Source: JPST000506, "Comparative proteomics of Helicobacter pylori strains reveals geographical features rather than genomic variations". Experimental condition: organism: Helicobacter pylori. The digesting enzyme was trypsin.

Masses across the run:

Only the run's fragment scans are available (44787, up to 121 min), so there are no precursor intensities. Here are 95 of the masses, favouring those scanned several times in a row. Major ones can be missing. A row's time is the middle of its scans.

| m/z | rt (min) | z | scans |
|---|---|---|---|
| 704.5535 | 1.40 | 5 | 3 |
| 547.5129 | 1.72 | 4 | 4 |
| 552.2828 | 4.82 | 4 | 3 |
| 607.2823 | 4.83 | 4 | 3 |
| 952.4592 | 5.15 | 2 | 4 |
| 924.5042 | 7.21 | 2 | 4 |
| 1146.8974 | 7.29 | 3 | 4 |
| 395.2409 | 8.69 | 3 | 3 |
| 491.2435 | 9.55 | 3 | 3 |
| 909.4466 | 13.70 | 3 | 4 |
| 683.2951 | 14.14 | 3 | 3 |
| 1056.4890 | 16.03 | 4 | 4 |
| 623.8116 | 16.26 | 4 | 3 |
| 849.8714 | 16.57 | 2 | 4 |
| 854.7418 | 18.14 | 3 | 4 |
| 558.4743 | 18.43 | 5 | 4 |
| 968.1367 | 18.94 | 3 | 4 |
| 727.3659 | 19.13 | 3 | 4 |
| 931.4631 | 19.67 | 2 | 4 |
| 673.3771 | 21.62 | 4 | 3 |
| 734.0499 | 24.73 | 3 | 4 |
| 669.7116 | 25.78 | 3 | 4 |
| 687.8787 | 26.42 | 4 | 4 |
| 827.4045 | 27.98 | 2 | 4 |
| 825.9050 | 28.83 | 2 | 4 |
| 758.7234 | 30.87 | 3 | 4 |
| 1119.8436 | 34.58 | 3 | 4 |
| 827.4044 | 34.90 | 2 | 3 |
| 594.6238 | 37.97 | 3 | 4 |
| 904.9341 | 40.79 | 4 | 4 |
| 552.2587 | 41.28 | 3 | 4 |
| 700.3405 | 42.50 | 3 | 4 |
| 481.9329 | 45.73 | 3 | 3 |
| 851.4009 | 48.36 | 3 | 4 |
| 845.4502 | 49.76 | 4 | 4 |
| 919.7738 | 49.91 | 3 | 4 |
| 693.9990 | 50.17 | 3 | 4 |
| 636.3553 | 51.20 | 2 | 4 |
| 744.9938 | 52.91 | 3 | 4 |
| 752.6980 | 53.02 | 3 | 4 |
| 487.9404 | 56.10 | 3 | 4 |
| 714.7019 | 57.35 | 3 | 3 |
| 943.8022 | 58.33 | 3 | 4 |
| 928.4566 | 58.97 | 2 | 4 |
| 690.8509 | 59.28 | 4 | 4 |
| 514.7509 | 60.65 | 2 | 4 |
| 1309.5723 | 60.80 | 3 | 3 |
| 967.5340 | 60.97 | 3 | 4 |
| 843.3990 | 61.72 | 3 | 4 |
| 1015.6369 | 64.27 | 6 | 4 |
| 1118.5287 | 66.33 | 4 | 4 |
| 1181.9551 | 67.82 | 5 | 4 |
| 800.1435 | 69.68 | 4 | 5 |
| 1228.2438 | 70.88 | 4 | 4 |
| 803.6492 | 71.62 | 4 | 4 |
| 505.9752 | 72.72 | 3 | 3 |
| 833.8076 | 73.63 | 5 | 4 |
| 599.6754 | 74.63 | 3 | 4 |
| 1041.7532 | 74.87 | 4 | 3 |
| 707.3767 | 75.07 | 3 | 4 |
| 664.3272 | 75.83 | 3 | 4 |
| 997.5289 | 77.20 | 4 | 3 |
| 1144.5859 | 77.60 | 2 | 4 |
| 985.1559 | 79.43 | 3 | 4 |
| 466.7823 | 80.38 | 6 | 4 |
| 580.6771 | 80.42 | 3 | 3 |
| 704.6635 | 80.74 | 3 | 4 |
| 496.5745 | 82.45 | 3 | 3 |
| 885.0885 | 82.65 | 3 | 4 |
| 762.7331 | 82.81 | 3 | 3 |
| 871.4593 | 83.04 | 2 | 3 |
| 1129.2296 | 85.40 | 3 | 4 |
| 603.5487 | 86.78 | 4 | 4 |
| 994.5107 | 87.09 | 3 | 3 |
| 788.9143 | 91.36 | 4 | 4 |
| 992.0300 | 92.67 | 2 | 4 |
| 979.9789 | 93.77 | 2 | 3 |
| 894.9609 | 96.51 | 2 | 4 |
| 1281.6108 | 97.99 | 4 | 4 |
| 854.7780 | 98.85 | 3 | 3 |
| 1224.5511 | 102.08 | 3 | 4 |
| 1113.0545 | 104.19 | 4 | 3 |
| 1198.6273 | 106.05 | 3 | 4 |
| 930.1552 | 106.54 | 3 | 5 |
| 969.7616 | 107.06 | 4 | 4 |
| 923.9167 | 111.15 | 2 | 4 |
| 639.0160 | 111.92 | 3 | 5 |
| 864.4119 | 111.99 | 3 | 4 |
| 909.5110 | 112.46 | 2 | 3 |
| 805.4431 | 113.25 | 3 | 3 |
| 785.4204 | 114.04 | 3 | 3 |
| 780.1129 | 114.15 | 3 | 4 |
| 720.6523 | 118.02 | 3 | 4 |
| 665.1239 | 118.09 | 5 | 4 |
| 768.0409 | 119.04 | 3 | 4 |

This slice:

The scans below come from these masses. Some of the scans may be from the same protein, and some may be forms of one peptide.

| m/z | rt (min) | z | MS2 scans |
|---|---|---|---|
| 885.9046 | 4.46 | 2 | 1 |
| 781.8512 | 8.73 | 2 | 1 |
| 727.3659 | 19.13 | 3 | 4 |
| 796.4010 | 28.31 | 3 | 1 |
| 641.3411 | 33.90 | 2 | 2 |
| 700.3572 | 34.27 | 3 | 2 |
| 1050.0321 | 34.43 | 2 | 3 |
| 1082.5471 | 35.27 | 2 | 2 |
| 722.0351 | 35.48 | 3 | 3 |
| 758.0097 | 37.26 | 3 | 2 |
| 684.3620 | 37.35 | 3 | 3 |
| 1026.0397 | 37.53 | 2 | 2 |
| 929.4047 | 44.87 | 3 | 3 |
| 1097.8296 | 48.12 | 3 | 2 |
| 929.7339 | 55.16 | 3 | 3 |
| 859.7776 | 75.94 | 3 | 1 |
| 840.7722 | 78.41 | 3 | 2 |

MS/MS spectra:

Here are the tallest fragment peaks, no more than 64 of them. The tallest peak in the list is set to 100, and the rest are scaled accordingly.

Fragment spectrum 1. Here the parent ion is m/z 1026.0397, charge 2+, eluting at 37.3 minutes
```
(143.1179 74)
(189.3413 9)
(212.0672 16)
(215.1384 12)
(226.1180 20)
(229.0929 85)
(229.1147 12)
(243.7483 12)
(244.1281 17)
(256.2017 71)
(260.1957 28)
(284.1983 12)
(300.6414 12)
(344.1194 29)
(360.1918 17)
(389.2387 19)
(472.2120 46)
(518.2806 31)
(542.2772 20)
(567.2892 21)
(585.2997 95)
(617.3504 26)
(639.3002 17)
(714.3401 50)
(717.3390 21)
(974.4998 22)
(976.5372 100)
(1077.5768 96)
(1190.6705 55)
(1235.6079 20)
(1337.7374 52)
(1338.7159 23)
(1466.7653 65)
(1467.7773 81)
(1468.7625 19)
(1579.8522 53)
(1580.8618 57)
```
Peak labels: 260.1957 = y2, 389.2387 = y3, 518.2806 = y4, 617.3504 = y5, 976.5372 = y8, 1077.5768 = y9, 1190.6705 = y10, 1337.7374 = y11, 1466.7653 = y12, 1579.8522 = y13, 229.0929 = b2, 344.1194 = b3, 472.2120 = b4, 585.2997 = b5, 714.3401 = b6, 974.4998 = b8, 212.0672 = b2-NH3, 567.2892 = b5-H2O, 215.1384 = internal LT, 244.1281 = internal DK, 360.1918 = internal PYV, 717.3390 = internal PYVVEE, 1467.7773 = y12 M+1, 1580.8618 = y13 M+1
Top hit: NNDKIEFLTPYVVEEIK [99%]
Source protein: Thioredoxin reductase (trxB, P56431)

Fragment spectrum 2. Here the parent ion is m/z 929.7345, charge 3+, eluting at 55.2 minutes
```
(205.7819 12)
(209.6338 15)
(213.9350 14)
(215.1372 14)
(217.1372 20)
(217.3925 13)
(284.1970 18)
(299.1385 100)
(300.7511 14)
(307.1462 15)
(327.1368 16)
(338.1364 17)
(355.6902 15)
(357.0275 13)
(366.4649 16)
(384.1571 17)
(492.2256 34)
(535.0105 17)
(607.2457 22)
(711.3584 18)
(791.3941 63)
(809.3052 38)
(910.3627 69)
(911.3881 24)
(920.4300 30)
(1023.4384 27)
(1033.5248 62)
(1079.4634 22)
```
Peak labels: 307.1462 = y2, 492.2256 = y5, 607.2457 = y6, 809.3052 = y8, 910.3627 = y9, 1023.4384 = y10, 327.1368 = b2, 384.1571 = b3, 299.1385 = a2
Top hit: YYGFMDYGHAVFGANALTSDN(deam)GGAC(cam)K [90%]
Source protein: Outer membrane protein (BIZ48_03215, A0A0K9MUM7)

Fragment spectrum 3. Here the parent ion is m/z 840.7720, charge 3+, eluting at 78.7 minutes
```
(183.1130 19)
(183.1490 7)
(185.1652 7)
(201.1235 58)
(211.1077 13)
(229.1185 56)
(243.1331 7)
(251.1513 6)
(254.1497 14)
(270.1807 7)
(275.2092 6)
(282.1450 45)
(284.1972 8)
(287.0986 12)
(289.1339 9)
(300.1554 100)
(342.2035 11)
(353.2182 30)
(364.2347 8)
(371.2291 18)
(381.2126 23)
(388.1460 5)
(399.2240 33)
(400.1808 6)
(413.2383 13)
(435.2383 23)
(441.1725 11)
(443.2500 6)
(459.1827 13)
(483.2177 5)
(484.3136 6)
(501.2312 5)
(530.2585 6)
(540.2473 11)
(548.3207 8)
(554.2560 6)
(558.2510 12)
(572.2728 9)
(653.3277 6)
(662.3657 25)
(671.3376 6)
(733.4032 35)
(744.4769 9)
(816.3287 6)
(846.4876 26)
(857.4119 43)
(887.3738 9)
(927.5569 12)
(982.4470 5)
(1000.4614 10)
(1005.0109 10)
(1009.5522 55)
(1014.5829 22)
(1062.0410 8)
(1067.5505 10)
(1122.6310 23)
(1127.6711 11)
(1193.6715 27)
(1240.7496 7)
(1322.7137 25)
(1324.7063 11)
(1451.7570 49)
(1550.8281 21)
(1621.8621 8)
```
Peak labels: 275.2092 = y2, 435.2383 = y3, 548.3207 = y4, 662.3657 = y5, 733.4032 = y6, 846.4876 = y7, 1009.5522 = y8, 1122.6310 = y9, 1193.6715 = y10, 1322.7137 = y11, 1451.7570 = y12, 1550.8281 = y13, 1621.8621 = y14, 1005.0109 = y19(2+), 229.1185 = b2, 300.1554 = b3, 399.2240 = b4, 211.1077 = b2-H2O, 282.1450 = b3-H2O, 381.2126 = b4-H2O, 201.1235 = a2, 371.2291 = a4, 270.1807 = internal VAV, 284.1972 = internal AVL, 287.0986 = internal GGGD, 289.1339 = internal C(cam)K
Top hit: EVAVLGGGDTAVEEAIYLANIC(cam)KK [99%]
Source protein: Thioredoxin reductase (trxB, P56431)

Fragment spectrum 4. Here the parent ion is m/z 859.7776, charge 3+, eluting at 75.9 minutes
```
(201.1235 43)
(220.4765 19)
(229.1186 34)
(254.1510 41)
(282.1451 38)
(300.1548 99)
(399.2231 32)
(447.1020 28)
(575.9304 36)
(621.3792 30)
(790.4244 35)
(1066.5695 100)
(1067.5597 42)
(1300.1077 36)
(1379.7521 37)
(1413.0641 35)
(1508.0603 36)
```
Peak labels: 790.4244 = y6, 1066.5695 = y8, 229.1186 = b2, 300.1548 = b3, 399.2231 = b4, 282.1451 = b3-H2O, 201.1235 = a2
Top hit: EVAVLGGGDTAVEEAIYLANIC(cam)K(cam)K [35%]
Source protein: Thioredoxin reductase (trxB, P56431), if the peptide is right

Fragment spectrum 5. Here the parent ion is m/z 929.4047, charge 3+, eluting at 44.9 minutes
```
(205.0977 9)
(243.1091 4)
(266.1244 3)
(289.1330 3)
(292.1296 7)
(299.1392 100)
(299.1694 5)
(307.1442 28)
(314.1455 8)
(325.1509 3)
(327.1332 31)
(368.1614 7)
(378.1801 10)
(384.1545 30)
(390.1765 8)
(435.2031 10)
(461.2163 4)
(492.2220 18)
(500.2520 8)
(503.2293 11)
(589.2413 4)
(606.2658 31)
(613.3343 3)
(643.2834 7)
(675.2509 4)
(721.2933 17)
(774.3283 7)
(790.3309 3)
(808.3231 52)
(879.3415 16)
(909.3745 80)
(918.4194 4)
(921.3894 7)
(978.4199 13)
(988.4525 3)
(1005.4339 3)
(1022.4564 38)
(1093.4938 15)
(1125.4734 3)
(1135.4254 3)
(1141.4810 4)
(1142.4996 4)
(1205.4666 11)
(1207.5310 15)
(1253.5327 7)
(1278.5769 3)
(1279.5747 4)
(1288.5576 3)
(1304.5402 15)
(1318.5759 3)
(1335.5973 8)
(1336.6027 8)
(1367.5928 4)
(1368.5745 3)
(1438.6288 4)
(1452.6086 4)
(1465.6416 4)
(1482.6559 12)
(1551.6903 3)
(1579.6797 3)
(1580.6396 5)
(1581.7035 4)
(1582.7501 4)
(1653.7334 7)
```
Compared with scan 2, the neutral mass is about 0.99 Da lighter. Recurring here: scan 2's b2, b3, y2 and y5. Moved by the same mass: scan 2's y6 to 606.2658, y8 to 808.3231, y9 to 909.3745, y10 to 1022.4564.
Peak labels: 307.1442 = y2, 378.1801 = y3, 435.2031 = y4, 492.2220 = y5, 606.2658 = y6, 721.2933 = y7, 808.3231 = y8, 909.3745 = y9, 1022.4564 = y10, 1093.4938 = y11, 1207.5310 = y12, 1278.5769 = y13, 1335.5973 = y14, 1482.6559 = y15, 327.1332 = b2, 384.1545 = b3, 1205.4666 = b10, 1304.5402 = b11, 1579.6797 = b14, 790.3309 = b14(2+), 289.1330 = y2-H2O, 589.2413 = y6-NH3, 1005.4339 = y10-NH3, 1318.5759 = y14-NH3, 1465.6416 = y15-NH3, 299.1392 = a2, 205.0977 = internal GF, 243.1091 = internal GAN, 266.1244 = internal GHA, 299.1694 = internal NAL, 314.1455 = internal GANA, 368.1614 = internal YGF, 390.1765 = internal FGAN, 1279.5747 = y13 M+1, 1336.6027 = y14 M+1
Top hit: YYGFMDYGHAVFGANALTSDNGGAC(cam)K [99%]
Source protein: Outer membrane protein (BIZ48_03215, A0A0K9MUM7)

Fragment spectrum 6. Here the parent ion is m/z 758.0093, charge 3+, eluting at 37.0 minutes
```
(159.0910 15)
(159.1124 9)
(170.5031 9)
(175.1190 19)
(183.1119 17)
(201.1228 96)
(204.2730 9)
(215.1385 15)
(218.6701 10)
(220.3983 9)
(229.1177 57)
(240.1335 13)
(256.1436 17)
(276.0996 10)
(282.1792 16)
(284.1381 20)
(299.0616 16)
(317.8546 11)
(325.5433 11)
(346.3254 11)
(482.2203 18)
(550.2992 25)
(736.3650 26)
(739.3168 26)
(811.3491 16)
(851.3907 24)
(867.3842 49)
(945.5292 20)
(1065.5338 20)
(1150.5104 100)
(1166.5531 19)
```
Peak labels: 175.1190 = y1, 482.2203 = y3, 739.3168 = y5, 867.3842 = y6, 1150.5104 = y8, 229.1177 = b2, 201.1228 = a2, 256.1436 = internal PW-CO, 276.0996 = internal M(ox)Q, 284.1381 = internal PW, 159.0910 = imm W
Top hit: EVVSGLDFM(ox)QPWQEQC(cam)FR [90%]
Source protein: Thioredoxin reductase (trxB, P56431)

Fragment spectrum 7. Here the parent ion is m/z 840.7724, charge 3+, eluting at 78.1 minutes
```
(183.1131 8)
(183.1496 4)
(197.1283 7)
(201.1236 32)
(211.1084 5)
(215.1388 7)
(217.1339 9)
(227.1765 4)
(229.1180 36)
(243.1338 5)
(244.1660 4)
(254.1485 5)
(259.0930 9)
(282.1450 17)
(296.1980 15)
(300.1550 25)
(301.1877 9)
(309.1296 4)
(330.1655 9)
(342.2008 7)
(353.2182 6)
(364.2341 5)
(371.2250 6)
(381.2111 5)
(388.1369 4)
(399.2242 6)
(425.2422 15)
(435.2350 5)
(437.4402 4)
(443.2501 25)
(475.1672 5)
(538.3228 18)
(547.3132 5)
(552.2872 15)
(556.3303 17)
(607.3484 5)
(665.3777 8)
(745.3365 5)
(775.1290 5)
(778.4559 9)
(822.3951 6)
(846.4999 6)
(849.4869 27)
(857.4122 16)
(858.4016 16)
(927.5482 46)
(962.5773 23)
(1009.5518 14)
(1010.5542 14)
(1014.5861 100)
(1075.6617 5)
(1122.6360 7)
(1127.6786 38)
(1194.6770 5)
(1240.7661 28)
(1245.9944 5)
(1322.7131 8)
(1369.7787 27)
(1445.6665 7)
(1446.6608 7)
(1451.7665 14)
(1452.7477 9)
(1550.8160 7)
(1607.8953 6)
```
The same precursor as scan 3. The peaks in common include scan 3's b3, b4, y3, y8, y9, y11, y12 and y13.
Peak labels: 435.2350 = y3, 1009.5518 = y8, 1122.6360 = y9, 1322.7131 = y11, 1451.7665 = y12, 1550.8160 = y13, 229.1180 = b2, 300.1550 = b3, 399.2242 = b4, 211.1084 = b2-H2O, 282.1450 = b3-H2O, 381.2111 = b4-H2O, 201.1236 = a2, 1010.5542 = y8 M+1
Top hit: EVAVLGGGDTAVEEAIYLANIC(cam)KK [90%]
Source protein: Thioredoxin reductase (trxB, P56431)

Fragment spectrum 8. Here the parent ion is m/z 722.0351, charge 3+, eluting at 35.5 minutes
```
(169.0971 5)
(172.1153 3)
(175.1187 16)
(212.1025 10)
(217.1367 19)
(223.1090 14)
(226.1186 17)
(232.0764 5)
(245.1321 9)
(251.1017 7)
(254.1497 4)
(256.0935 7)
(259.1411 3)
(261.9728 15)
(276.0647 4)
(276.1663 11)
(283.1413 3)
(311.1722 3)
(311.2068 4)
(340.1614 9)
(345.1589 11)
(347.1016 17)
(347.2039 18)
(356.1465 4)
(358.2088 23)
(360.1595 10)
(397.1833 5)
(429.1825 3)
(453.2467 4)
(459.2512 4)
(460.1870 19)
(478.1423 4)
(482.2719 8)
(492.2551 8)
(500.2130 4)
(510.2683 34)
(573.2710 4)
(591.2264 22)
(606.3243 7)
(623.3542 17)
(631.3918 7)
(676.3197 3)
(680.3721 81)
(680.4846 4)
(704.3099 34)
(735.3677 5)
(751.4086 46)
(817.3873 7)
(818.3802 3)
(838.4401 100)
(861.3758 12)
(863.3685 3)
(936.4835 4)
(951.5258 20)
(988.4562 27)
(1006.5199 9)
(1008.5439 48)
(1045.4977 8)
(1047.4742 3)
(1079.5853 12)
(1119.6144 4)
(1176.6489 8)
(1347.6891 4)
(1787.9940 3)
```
Peak labels: 175.1187 = y1, 276.1663 = y2, 347.2039 = y3, 510.2683 = y4, 623.3542 = y5, 680.3721 = y6, 751.4086 = y7, 838.4401 = y8, 951.5258 = y9, 1008.5439 = y10, 1079.5853 = y11, 1347.6891 = y15, 245.1321 = b2, 360.1595 = b3, 591.2264 = b5, 704.3099 = b6, 817.3873 = b7, 988.4562 = b10, 259.1411 = y2-NH3, 492.2551 = y4-H2O, 606.3243 = y5-NH3, 217.1367 = a2, 676.3197 = a6, 169.0971 = internal PA, 212.1025 = internal GGP, 226.1186 = internal GPA, 232.0764 = internal C(cam)A, 276.0647 = internal DC(cam), 283.1413 = internal GGPA, 345.1589 = internal C(cam)AI, 347.1016 = internal DC(cam)A, 460.1870 = internal IDC(cam)A
Top hit: MIDC(cam)AIIGGGPAGLSAGLYATR [99%]
Source protein: Thioredoxin reductase (trxB, P56431)

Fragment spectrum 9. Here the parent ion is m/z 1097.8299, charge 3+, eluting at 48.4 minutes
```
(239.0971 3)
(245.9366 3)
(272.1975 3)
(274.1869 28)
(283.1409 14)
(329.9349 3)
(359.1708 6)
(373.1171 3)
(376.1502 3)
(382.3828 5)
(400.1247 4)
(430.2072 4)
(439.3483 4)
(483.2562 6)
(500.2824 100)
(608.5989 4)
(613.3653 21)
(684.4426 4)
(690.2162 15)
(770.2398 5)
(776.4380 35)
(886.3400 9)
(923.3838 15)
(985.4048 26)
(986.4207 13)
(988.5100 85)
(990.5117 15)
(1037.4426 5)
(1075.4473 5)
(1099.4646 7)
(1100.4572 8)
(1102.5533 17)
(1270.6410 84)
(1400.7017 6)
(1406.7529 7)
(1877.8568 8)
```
Peak labels: none
Top hit: no confident match

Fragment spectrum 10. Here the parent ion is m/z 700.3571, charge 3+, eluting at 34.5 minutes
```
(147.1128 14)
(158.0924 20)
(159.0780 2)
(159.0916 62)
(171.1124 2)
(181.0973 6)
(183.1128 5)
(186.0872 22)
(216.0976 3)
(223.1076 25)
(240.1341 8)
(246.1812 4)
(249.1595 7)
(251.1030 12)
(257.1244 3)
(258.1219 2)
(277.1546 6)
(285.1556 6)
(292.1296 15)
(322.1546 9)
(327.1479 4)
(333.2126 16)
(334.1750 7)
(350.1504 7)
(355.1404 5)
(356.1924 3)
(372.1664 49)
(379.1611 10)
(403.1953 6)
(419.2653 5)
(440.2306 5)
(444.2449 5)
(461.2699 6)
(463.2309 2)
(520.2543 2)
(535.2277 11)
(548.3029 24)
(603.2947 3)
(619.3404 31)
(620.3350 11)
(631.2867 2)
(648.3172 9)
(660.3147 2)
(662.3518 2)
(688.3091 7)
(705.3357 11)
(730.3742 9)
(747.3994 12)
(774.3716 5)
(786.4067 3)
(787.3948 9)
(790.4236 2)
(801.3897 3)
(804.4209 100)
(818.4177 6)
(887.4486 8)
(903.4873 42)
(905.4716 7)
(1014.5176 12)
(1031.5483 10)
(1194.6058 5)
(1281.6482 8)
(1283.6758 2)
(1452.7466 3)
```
Peak labels: 147.1128 = y1, 246.1812 = y2, 333.2126 = y3, 461.2699 = y4, 548.3029 = y5, 619.3404 = y6, 747.3994 = y7, 804.4209 = y8, 903.4873 = y9, 1031.5483 = y10, 1194.6058 = y11, 1281.6482 = y12, 186.0872 = b2, 372.1664 = b3, 535.2277 = b4, 648.3172 = b5, 705.3357 = b6, 818.4177 = b7, 444.2449 = y4-NH3, 730.3742 = y7-NH3, 786.4067 = y8-H2O, 787.3948 = y8-NH3, 1014.5176 = y10-NH3, 355.1404 = b3-NH3, 631.2867 = b5-NH3, 688.3091 = b6-NH3, 801.3897 = b7-NH3, 887.4486 = b8-H2O, 158.0924 = a2, 790.4236 = a7, 159.0780 = internal AS, 171.1124 = internal LG, 216.0976 = internal SQ, 223.1076 = internal SY-CO, 249.1595 = internal YL-CO, 251.1030 = internal SY, 257.1244 = internal GQA, 258.1219 = internal AW, 277.1546 = internal YL, 285.1556 = internal QVG, 292.1296 = internal YQ, 322.1546 = internal WY-CO, 334.1750 = internal YLG, 350.1504 = internal WY, 356.1924 = internal VGQA, 379.1611 = internal SYQ, 463.2309 = internal WYL, 520.2543 = internal WYLG, 159.0916 = imm W
Top hit: NAWYLGISYQVGQASQSVK [99%]
Source protein: Outer membrane protein (BIZ48_03215, A0A0K9MUM7)

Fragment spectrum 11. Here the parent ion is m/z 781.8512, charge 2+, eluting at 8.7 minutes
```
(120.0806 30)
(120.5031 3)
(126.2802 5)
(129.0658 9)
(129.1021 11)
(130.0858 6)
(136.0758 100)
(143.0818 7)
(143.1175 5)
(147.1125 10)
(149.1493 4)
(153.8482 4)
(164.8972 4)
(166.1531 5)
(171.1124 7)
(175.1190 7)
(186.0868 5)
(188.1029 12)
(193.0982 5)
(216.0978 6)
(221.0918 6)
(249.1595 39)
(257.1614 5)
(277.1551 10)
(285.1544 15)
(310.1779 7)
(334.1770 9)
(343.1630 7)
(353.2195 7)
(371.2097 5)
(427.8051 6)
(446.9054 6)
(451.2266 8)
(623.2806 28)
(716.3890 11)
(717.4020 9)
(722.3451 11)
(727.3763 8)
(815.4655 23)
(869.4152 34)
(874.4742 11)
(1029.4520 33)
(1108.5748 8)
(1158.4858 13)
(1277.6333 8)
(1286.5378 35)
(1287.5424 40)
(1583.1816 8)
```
Peak labels: 175.1190 = y1, 451.2266 = y3, 623.2806 = y5, 722.3451 = y6, 869.4152 = y7, 1029.4520 = y8, 1158.4858 = y9, 1286.5378 = y11, 277.1551 = b2, 334.1770 = b3, 249.1595 = a2, 129.0658 = internal GA, 193.0982 = internal YG-CO, 221.0918 = internal YG, 120.0806 = imm F, 136.0758 = imm Y, 1287.5424 = y11 M+1
Top hit: IYGAEC(cam)FVGDFER [99%]
Source protein: Carbamoyltransferase (BB413_01595, A0A2A6XFP6)

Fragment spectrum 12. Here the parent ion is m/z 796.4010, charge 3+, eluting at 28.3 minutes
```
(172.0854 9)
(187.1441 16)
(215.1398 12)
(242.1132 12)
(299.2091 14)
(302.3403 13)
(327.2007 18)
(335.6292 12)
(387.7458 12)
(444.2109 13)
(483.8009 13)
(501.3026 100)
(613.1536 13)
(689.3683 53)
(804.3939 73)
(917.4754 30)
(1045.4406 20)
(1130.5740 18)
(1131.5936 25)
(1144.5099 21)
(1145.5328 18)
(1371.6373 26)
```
Peak labels: 501.3026 = y5, 689.3683 = y7, 804.3939 = y8, 917.4754 = y9, 1130.5740 = y12, 215.1398 = b2, 1045.4406 = b10, 1144.5099 = b11, 1371.6373 = b14, 299.2091 = y3-H2O, 187.1441 = a2, 242.1132 = internal PSG, 327.2007 = internal VIGG
Top hit: LTTFGESHGDVIGGVLDGMPSGIK [90%]
Source protein: Chorismate synthase (aroC, P56122)

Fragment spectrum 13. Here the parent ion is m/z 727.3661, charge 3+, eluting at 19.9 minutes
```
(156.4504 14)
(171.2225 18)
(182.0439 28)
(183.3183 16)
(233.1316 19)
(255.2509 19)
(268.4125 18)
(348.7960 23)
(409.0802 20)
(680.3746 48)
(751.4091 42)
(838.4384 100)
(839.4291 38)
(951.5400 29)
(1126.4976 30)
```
Compared with scan 8, this peptide measures about 15.99 Da heavier. Shared peaks include scan 8's y6, y7, y8 and y9.
Peak labels: 680.3746 = y6, 751.4091 = y7, 838.4384 = y8, 951.5400 = y9, 233.1316 = a2
Top hit: M(ox)IDC(cam)AIIGGGPAGLSAGLYATR [60%]
Source protein: Thioredoxin reductase (trxB, P56431), if the peptide is right

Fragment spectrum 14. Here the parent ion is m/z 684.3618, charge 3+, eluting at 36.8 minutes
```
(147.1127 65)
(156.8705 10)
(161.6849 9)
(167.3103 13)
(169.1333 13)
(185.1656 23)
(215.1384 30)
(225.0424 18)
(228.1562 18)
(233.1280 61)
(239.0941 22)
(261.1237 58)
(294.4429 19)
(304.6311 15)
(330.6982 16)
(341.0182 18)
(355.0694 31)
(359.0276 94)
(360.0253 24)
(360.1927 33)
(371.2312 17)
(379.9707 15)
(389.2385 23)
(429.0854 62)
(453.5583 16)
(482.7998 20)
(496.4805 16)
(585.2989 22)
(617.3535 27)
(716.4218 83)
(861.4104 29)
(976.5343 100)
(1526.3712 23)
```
The same neutral mass as scan 1, at another charge and at about the same time. Recurring here: that scan's b5, y3, y5 and y8.
Peak labels: 147.1127 = y1, 389.2385 = y3, 617.3535 = y5, 716.4218 = y6, 976.5343 = y8, 585.2989 = b5, 861.4104 = b7, 371.2312 = y3-H2O, 360.1927 = internal PYV
Top hit: NNDKIEFLTPYVVEEIK [90%]
Source protein: Thioredoxin reductase (trxB, P56431)

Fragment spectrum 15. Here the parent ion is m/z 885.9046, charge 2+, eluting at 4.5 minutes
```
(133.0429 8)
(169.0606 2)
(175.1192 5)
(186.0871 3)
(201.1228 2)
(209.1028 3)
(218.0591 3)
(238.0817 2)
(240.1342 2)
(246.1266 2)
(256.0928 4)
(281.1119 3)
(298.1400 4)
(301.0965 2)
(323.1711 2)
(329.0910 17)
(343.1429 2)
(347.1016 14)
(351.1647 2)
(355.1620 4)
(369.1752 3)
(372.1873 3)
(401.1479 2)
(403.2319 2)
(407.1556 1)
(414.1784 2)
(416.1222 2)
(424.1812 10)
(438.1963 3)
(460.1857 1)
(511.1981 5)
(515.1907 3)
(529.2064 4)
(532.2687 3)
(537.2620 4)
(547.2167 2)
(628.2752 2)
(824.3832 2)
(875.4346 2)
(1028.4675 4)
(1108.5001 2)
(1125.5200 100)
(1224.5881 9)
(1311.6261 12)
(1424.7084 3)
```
Peak labels: 175.1192 = y1, 403.2319 = y3, 532.2687 = y4, 824.3832 = y6, 1028.4675 = y8, 1125.5200 = y9, 1224.5881 = y10, 1311.6261 = y11, 1424.7084 = y12, 347.1016 = b3, 460.1857 = b4, 547.2167 = b5, 1108.5001 = y9-NH3, 169.0606 = b2-H2O, 329.0910 = b3-H2O, 529.2064 = b5-H2O, 628.2752 = b6-H2O, 201.1228 = internal LS, 218.0591 = internal GC(cam), 133.0429 = imm C(cam)
Top hit: EGC(cam)LSVPGFYEEVER [99%]
Source protein: Peptide deformylase (def, P56419)

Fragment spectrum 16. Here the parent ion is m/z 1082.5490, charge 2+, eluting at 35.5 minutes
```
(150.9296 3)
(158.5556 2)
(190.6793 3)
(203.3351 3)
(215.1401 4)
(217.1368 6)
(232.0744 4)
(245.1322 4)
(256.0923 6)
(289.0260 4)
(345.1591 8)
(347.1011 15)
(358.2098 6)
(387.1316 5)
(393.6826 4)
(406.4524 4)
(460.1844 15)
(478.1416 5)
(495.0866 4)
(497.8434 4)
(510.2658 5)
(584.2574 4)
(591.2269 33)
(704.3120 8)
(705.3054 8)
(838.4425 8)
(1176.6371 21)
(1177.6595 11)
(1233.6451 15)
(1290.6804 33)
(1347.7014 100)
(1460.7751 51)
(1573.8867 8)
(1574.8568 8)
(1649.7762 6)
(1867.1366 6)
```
Same neutral mass as scan 8, at another charge and at about the same time. Recurring here: that scan's b2, b5, b6, y4, y8 and y15.
Peak labels: 510.2658 = y4, 838.4425 = y8, 1176.6371 = y12, 1290.6804 = y14, 1347.7014 = y15, 1460.7751 = y16, 245.1322 = b2, 591.2269 = b5, 704.3120 = b6, 217.1368 = a2, 232.0744 = internal C(cam)A, 345.1591 = internal C(cam)AI, 347.1011 = internal DC(cam)A, 460.1844 = internal IDC(cam)A
Top hit: MIDC(cam)AIIGGGPAGLSAGLYATR [90%]
Source protein: Thioredoxin reductase (trxB, P56431)

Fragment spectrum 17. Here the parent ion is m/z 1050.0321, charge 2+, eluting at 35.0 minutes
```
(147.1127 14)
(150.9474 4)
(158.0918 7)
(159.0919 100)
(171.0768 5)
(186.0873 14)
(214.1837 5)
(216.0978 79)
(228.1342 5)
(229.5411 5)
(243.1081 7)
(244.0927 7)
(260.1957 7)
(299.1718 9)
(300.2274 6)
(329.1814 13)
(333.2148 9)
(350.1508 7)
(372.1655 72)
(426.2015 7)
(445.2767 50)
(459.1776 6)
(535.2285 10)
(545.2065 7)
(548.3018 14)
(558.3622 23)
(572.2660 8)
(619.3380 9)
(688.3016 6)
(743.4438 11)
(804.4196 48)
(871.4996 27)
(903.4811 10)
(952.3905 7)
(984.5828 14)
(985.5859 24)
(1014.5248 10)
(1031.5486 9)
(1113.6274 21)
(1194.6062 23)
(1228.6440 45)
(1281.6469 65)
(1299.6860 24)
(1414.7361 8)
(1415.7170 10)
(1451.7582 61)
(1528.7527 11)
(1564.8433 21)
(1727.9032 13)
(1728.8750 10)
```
The same neutral mass as scan 10, in a different charge state and at about the same time. Shared peaks include that scan's y3, y5, y6, y8, y9, y10, y11 and y12.
Peak labels: 147.1127 = y1, 333.2148 = y3, 548.3018 = y5, 619.3380 = y6, 804.4196 = y8, 903.4811 = y9, 1031.5486 = y10, 1194.6062 = y11, 1281.6469 = y12, 1451.7582 = y14, 1564.8433 = y15, 1727.9032 = y16, 186.0873 = b2, 372.1655 = b3, 535.2285 = b4, 1014.5248 = y10-NH3, 688.3016 = b6-NH3, 158.0918 = a2, 216.0978 = internal SQ, 228.1342 = internal QV, 350.1508 = internal WY, 159.0919 = imm W
Top hit: NAWYLGISYQVGQASQSVK [99%]
Source protein: Outer membrane protein (BIZ48_03215, A0A0K9MUM7)

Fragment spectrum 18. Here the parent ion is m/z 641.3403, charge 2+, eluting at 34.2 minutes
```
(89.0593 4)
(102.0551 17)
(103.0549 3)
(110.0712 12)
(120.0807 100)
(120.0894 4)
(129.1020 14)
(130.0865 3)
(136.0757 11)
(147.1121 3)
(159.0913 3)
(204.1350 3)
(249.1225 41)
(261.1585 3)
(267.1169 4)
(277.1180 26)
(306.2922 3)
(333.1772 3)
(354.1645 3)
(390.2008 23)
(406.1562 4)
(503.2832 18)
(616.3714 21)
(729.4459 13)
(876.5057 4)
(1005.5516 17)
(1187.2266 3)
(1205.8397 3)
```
Peak labels: 147.1121 = y1, 333.1772 = y3, 390.2008 = y4, 503.2832 = y5, 616.3714 = y6, 729.4459 = y7, 876.5057 = y8, 1005.5516 = y9, 277.1180 = b2, 406.1562 = b3, 129.1020 = y1-H2O, 130.0865 = y1-NH3, 249.1225 = a2, 261.1585 = internal FL, 102.0551 = imm E, 120.0807 = imm F
Top hit: FEEFLLLGGEK [99%]
Source protein: Carbamoyltransferase (BB413_01595, A0A2A6XFP6)

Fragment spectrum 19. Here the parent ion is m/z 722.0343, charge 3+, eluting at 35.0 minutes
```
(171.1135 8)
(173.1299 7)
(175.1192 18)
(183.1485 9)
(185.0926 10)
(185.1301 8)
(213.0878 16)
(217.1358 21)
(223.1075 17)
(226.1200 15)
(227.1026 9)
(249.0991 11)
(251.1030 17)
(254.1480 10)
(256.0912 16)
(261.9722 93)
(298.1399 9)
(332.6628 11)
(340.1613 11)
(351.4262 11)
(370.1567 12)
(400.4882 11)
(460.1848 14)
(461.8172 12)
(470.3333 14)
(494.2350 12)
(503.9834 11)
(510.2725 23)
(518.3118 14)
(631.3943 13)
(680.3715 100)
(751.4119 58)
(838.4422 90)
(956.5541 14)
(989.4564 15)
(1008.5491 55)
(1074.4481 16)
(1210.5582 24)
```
The same precursor as scan 8. Recurring here: that scan's y1, y4, y6, y7, y8 and y10.
Peak labels: 175.1192 = y1, 510.2725 = y4, 680.3715 = y6, 751.4119 = y7, 838.4422 = y8, 1008.5491 = y10, 217.1358 = a2, 171.1135 = internal IG, 185.1301 = internal AI, 226.1200 = internal GPA, 460.1848 = internal IDC(cam)A
Top hit: MIDC(cam)AIIGGGPAGLSAGLYATR [90%]
Source protein: Thioredoxin reductase (trxB, P56431)

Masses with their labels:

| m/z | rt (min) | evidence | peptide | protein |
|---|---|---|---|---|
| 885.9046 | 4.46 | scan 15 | EGC(cam)LSVPGFYEEVER | def |
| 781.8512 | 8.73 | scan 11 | IYGAEC(cam)FVGDFER | Carbamoyltransferase (A0A2A6XFP6) |
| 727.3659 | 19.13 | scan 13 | M(ox)IDC(cam)AIIGGGPAGLSAGLYATR (uncertain) | trxB, if the peptide is right |
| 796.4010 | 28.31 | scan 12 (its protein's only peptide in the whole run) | LTTFGESHGDVIGGVLDGMPSGIK | aroC (rests on one peptide) |
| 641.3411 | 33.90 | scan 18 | FEEFLLLGGEK | Carbamoyltransferase (A0A2A6XFP6) |
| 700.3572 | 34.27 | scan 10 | NAWYLGISYQVGQASQSVK | Outer membrane protein (A0A0K9MUM7) |
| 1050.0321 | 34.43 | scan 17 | NAWYLGISYQVGQASQSVK | Outer membrane protein (A0A0K9MUM7) |
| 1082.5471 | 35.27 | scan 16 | MIDC(cam)AIIGGGPAGLSAGLYATR | trxB |
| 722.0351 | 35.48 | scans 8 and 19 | MIDC(cam)AIIGGGPAGLSAGLYATR | trxB |
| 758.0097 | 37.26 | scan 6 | EVVSGLDFM(ox)QPWQEQC(cam)FR | trxB |
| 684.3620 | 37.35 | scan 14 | NNDKIEFLTPYVVEEIK | trxB |
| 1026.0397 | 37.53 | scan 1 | NNDKIEFLTPYVVEEIK | trxB |
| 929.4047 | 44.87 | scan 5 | YYGFMDYGHAVFGANALTSDNGGAC(cam)K | Outer membrane protein (A0A0K9MUM7) |
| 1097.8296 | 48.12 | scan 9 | not assigned | - |
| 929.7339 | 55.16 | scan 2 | YYGFMDYGHAVFGANALTSDN(deam)GGAC(cam)K | Outer membrane protein (A0A0K9MUM7) |
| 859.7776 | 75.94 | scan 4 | EVAVLGGGDTAVEEAIYLANIC(cam)K(cam)K (only a guess) | trxB, if the peptide is right |
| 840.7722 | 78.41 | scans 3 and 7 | EVAVLGGGDTAVEEAIYLANIC(cam)KK | trxB |

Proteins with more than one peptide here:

- Scans 1, 3, 6, 7, 8, 14, 16 and 19: 4 peptides of Thioredoxin reductase (trxB, P56431). These scans cover residues 1-22, 54-71, 145-168 and 190-206 of its 311 residues. Scans 4 and 13 may belong here too.
- Scans 2, 5, 10 and 17: 2 peptides of Outer membrane protein (BIZ48_03215, A0A0K9MUM7). These scans cover residues 47-65 and 112-137 of its 270 residues.
- Scans 11 and 18: 2 peptides of Carbamoyltransferase (BB413_01595, A0A2A6XFP6). These scans cover residues 516-528 and 535-545 of its 750 residues.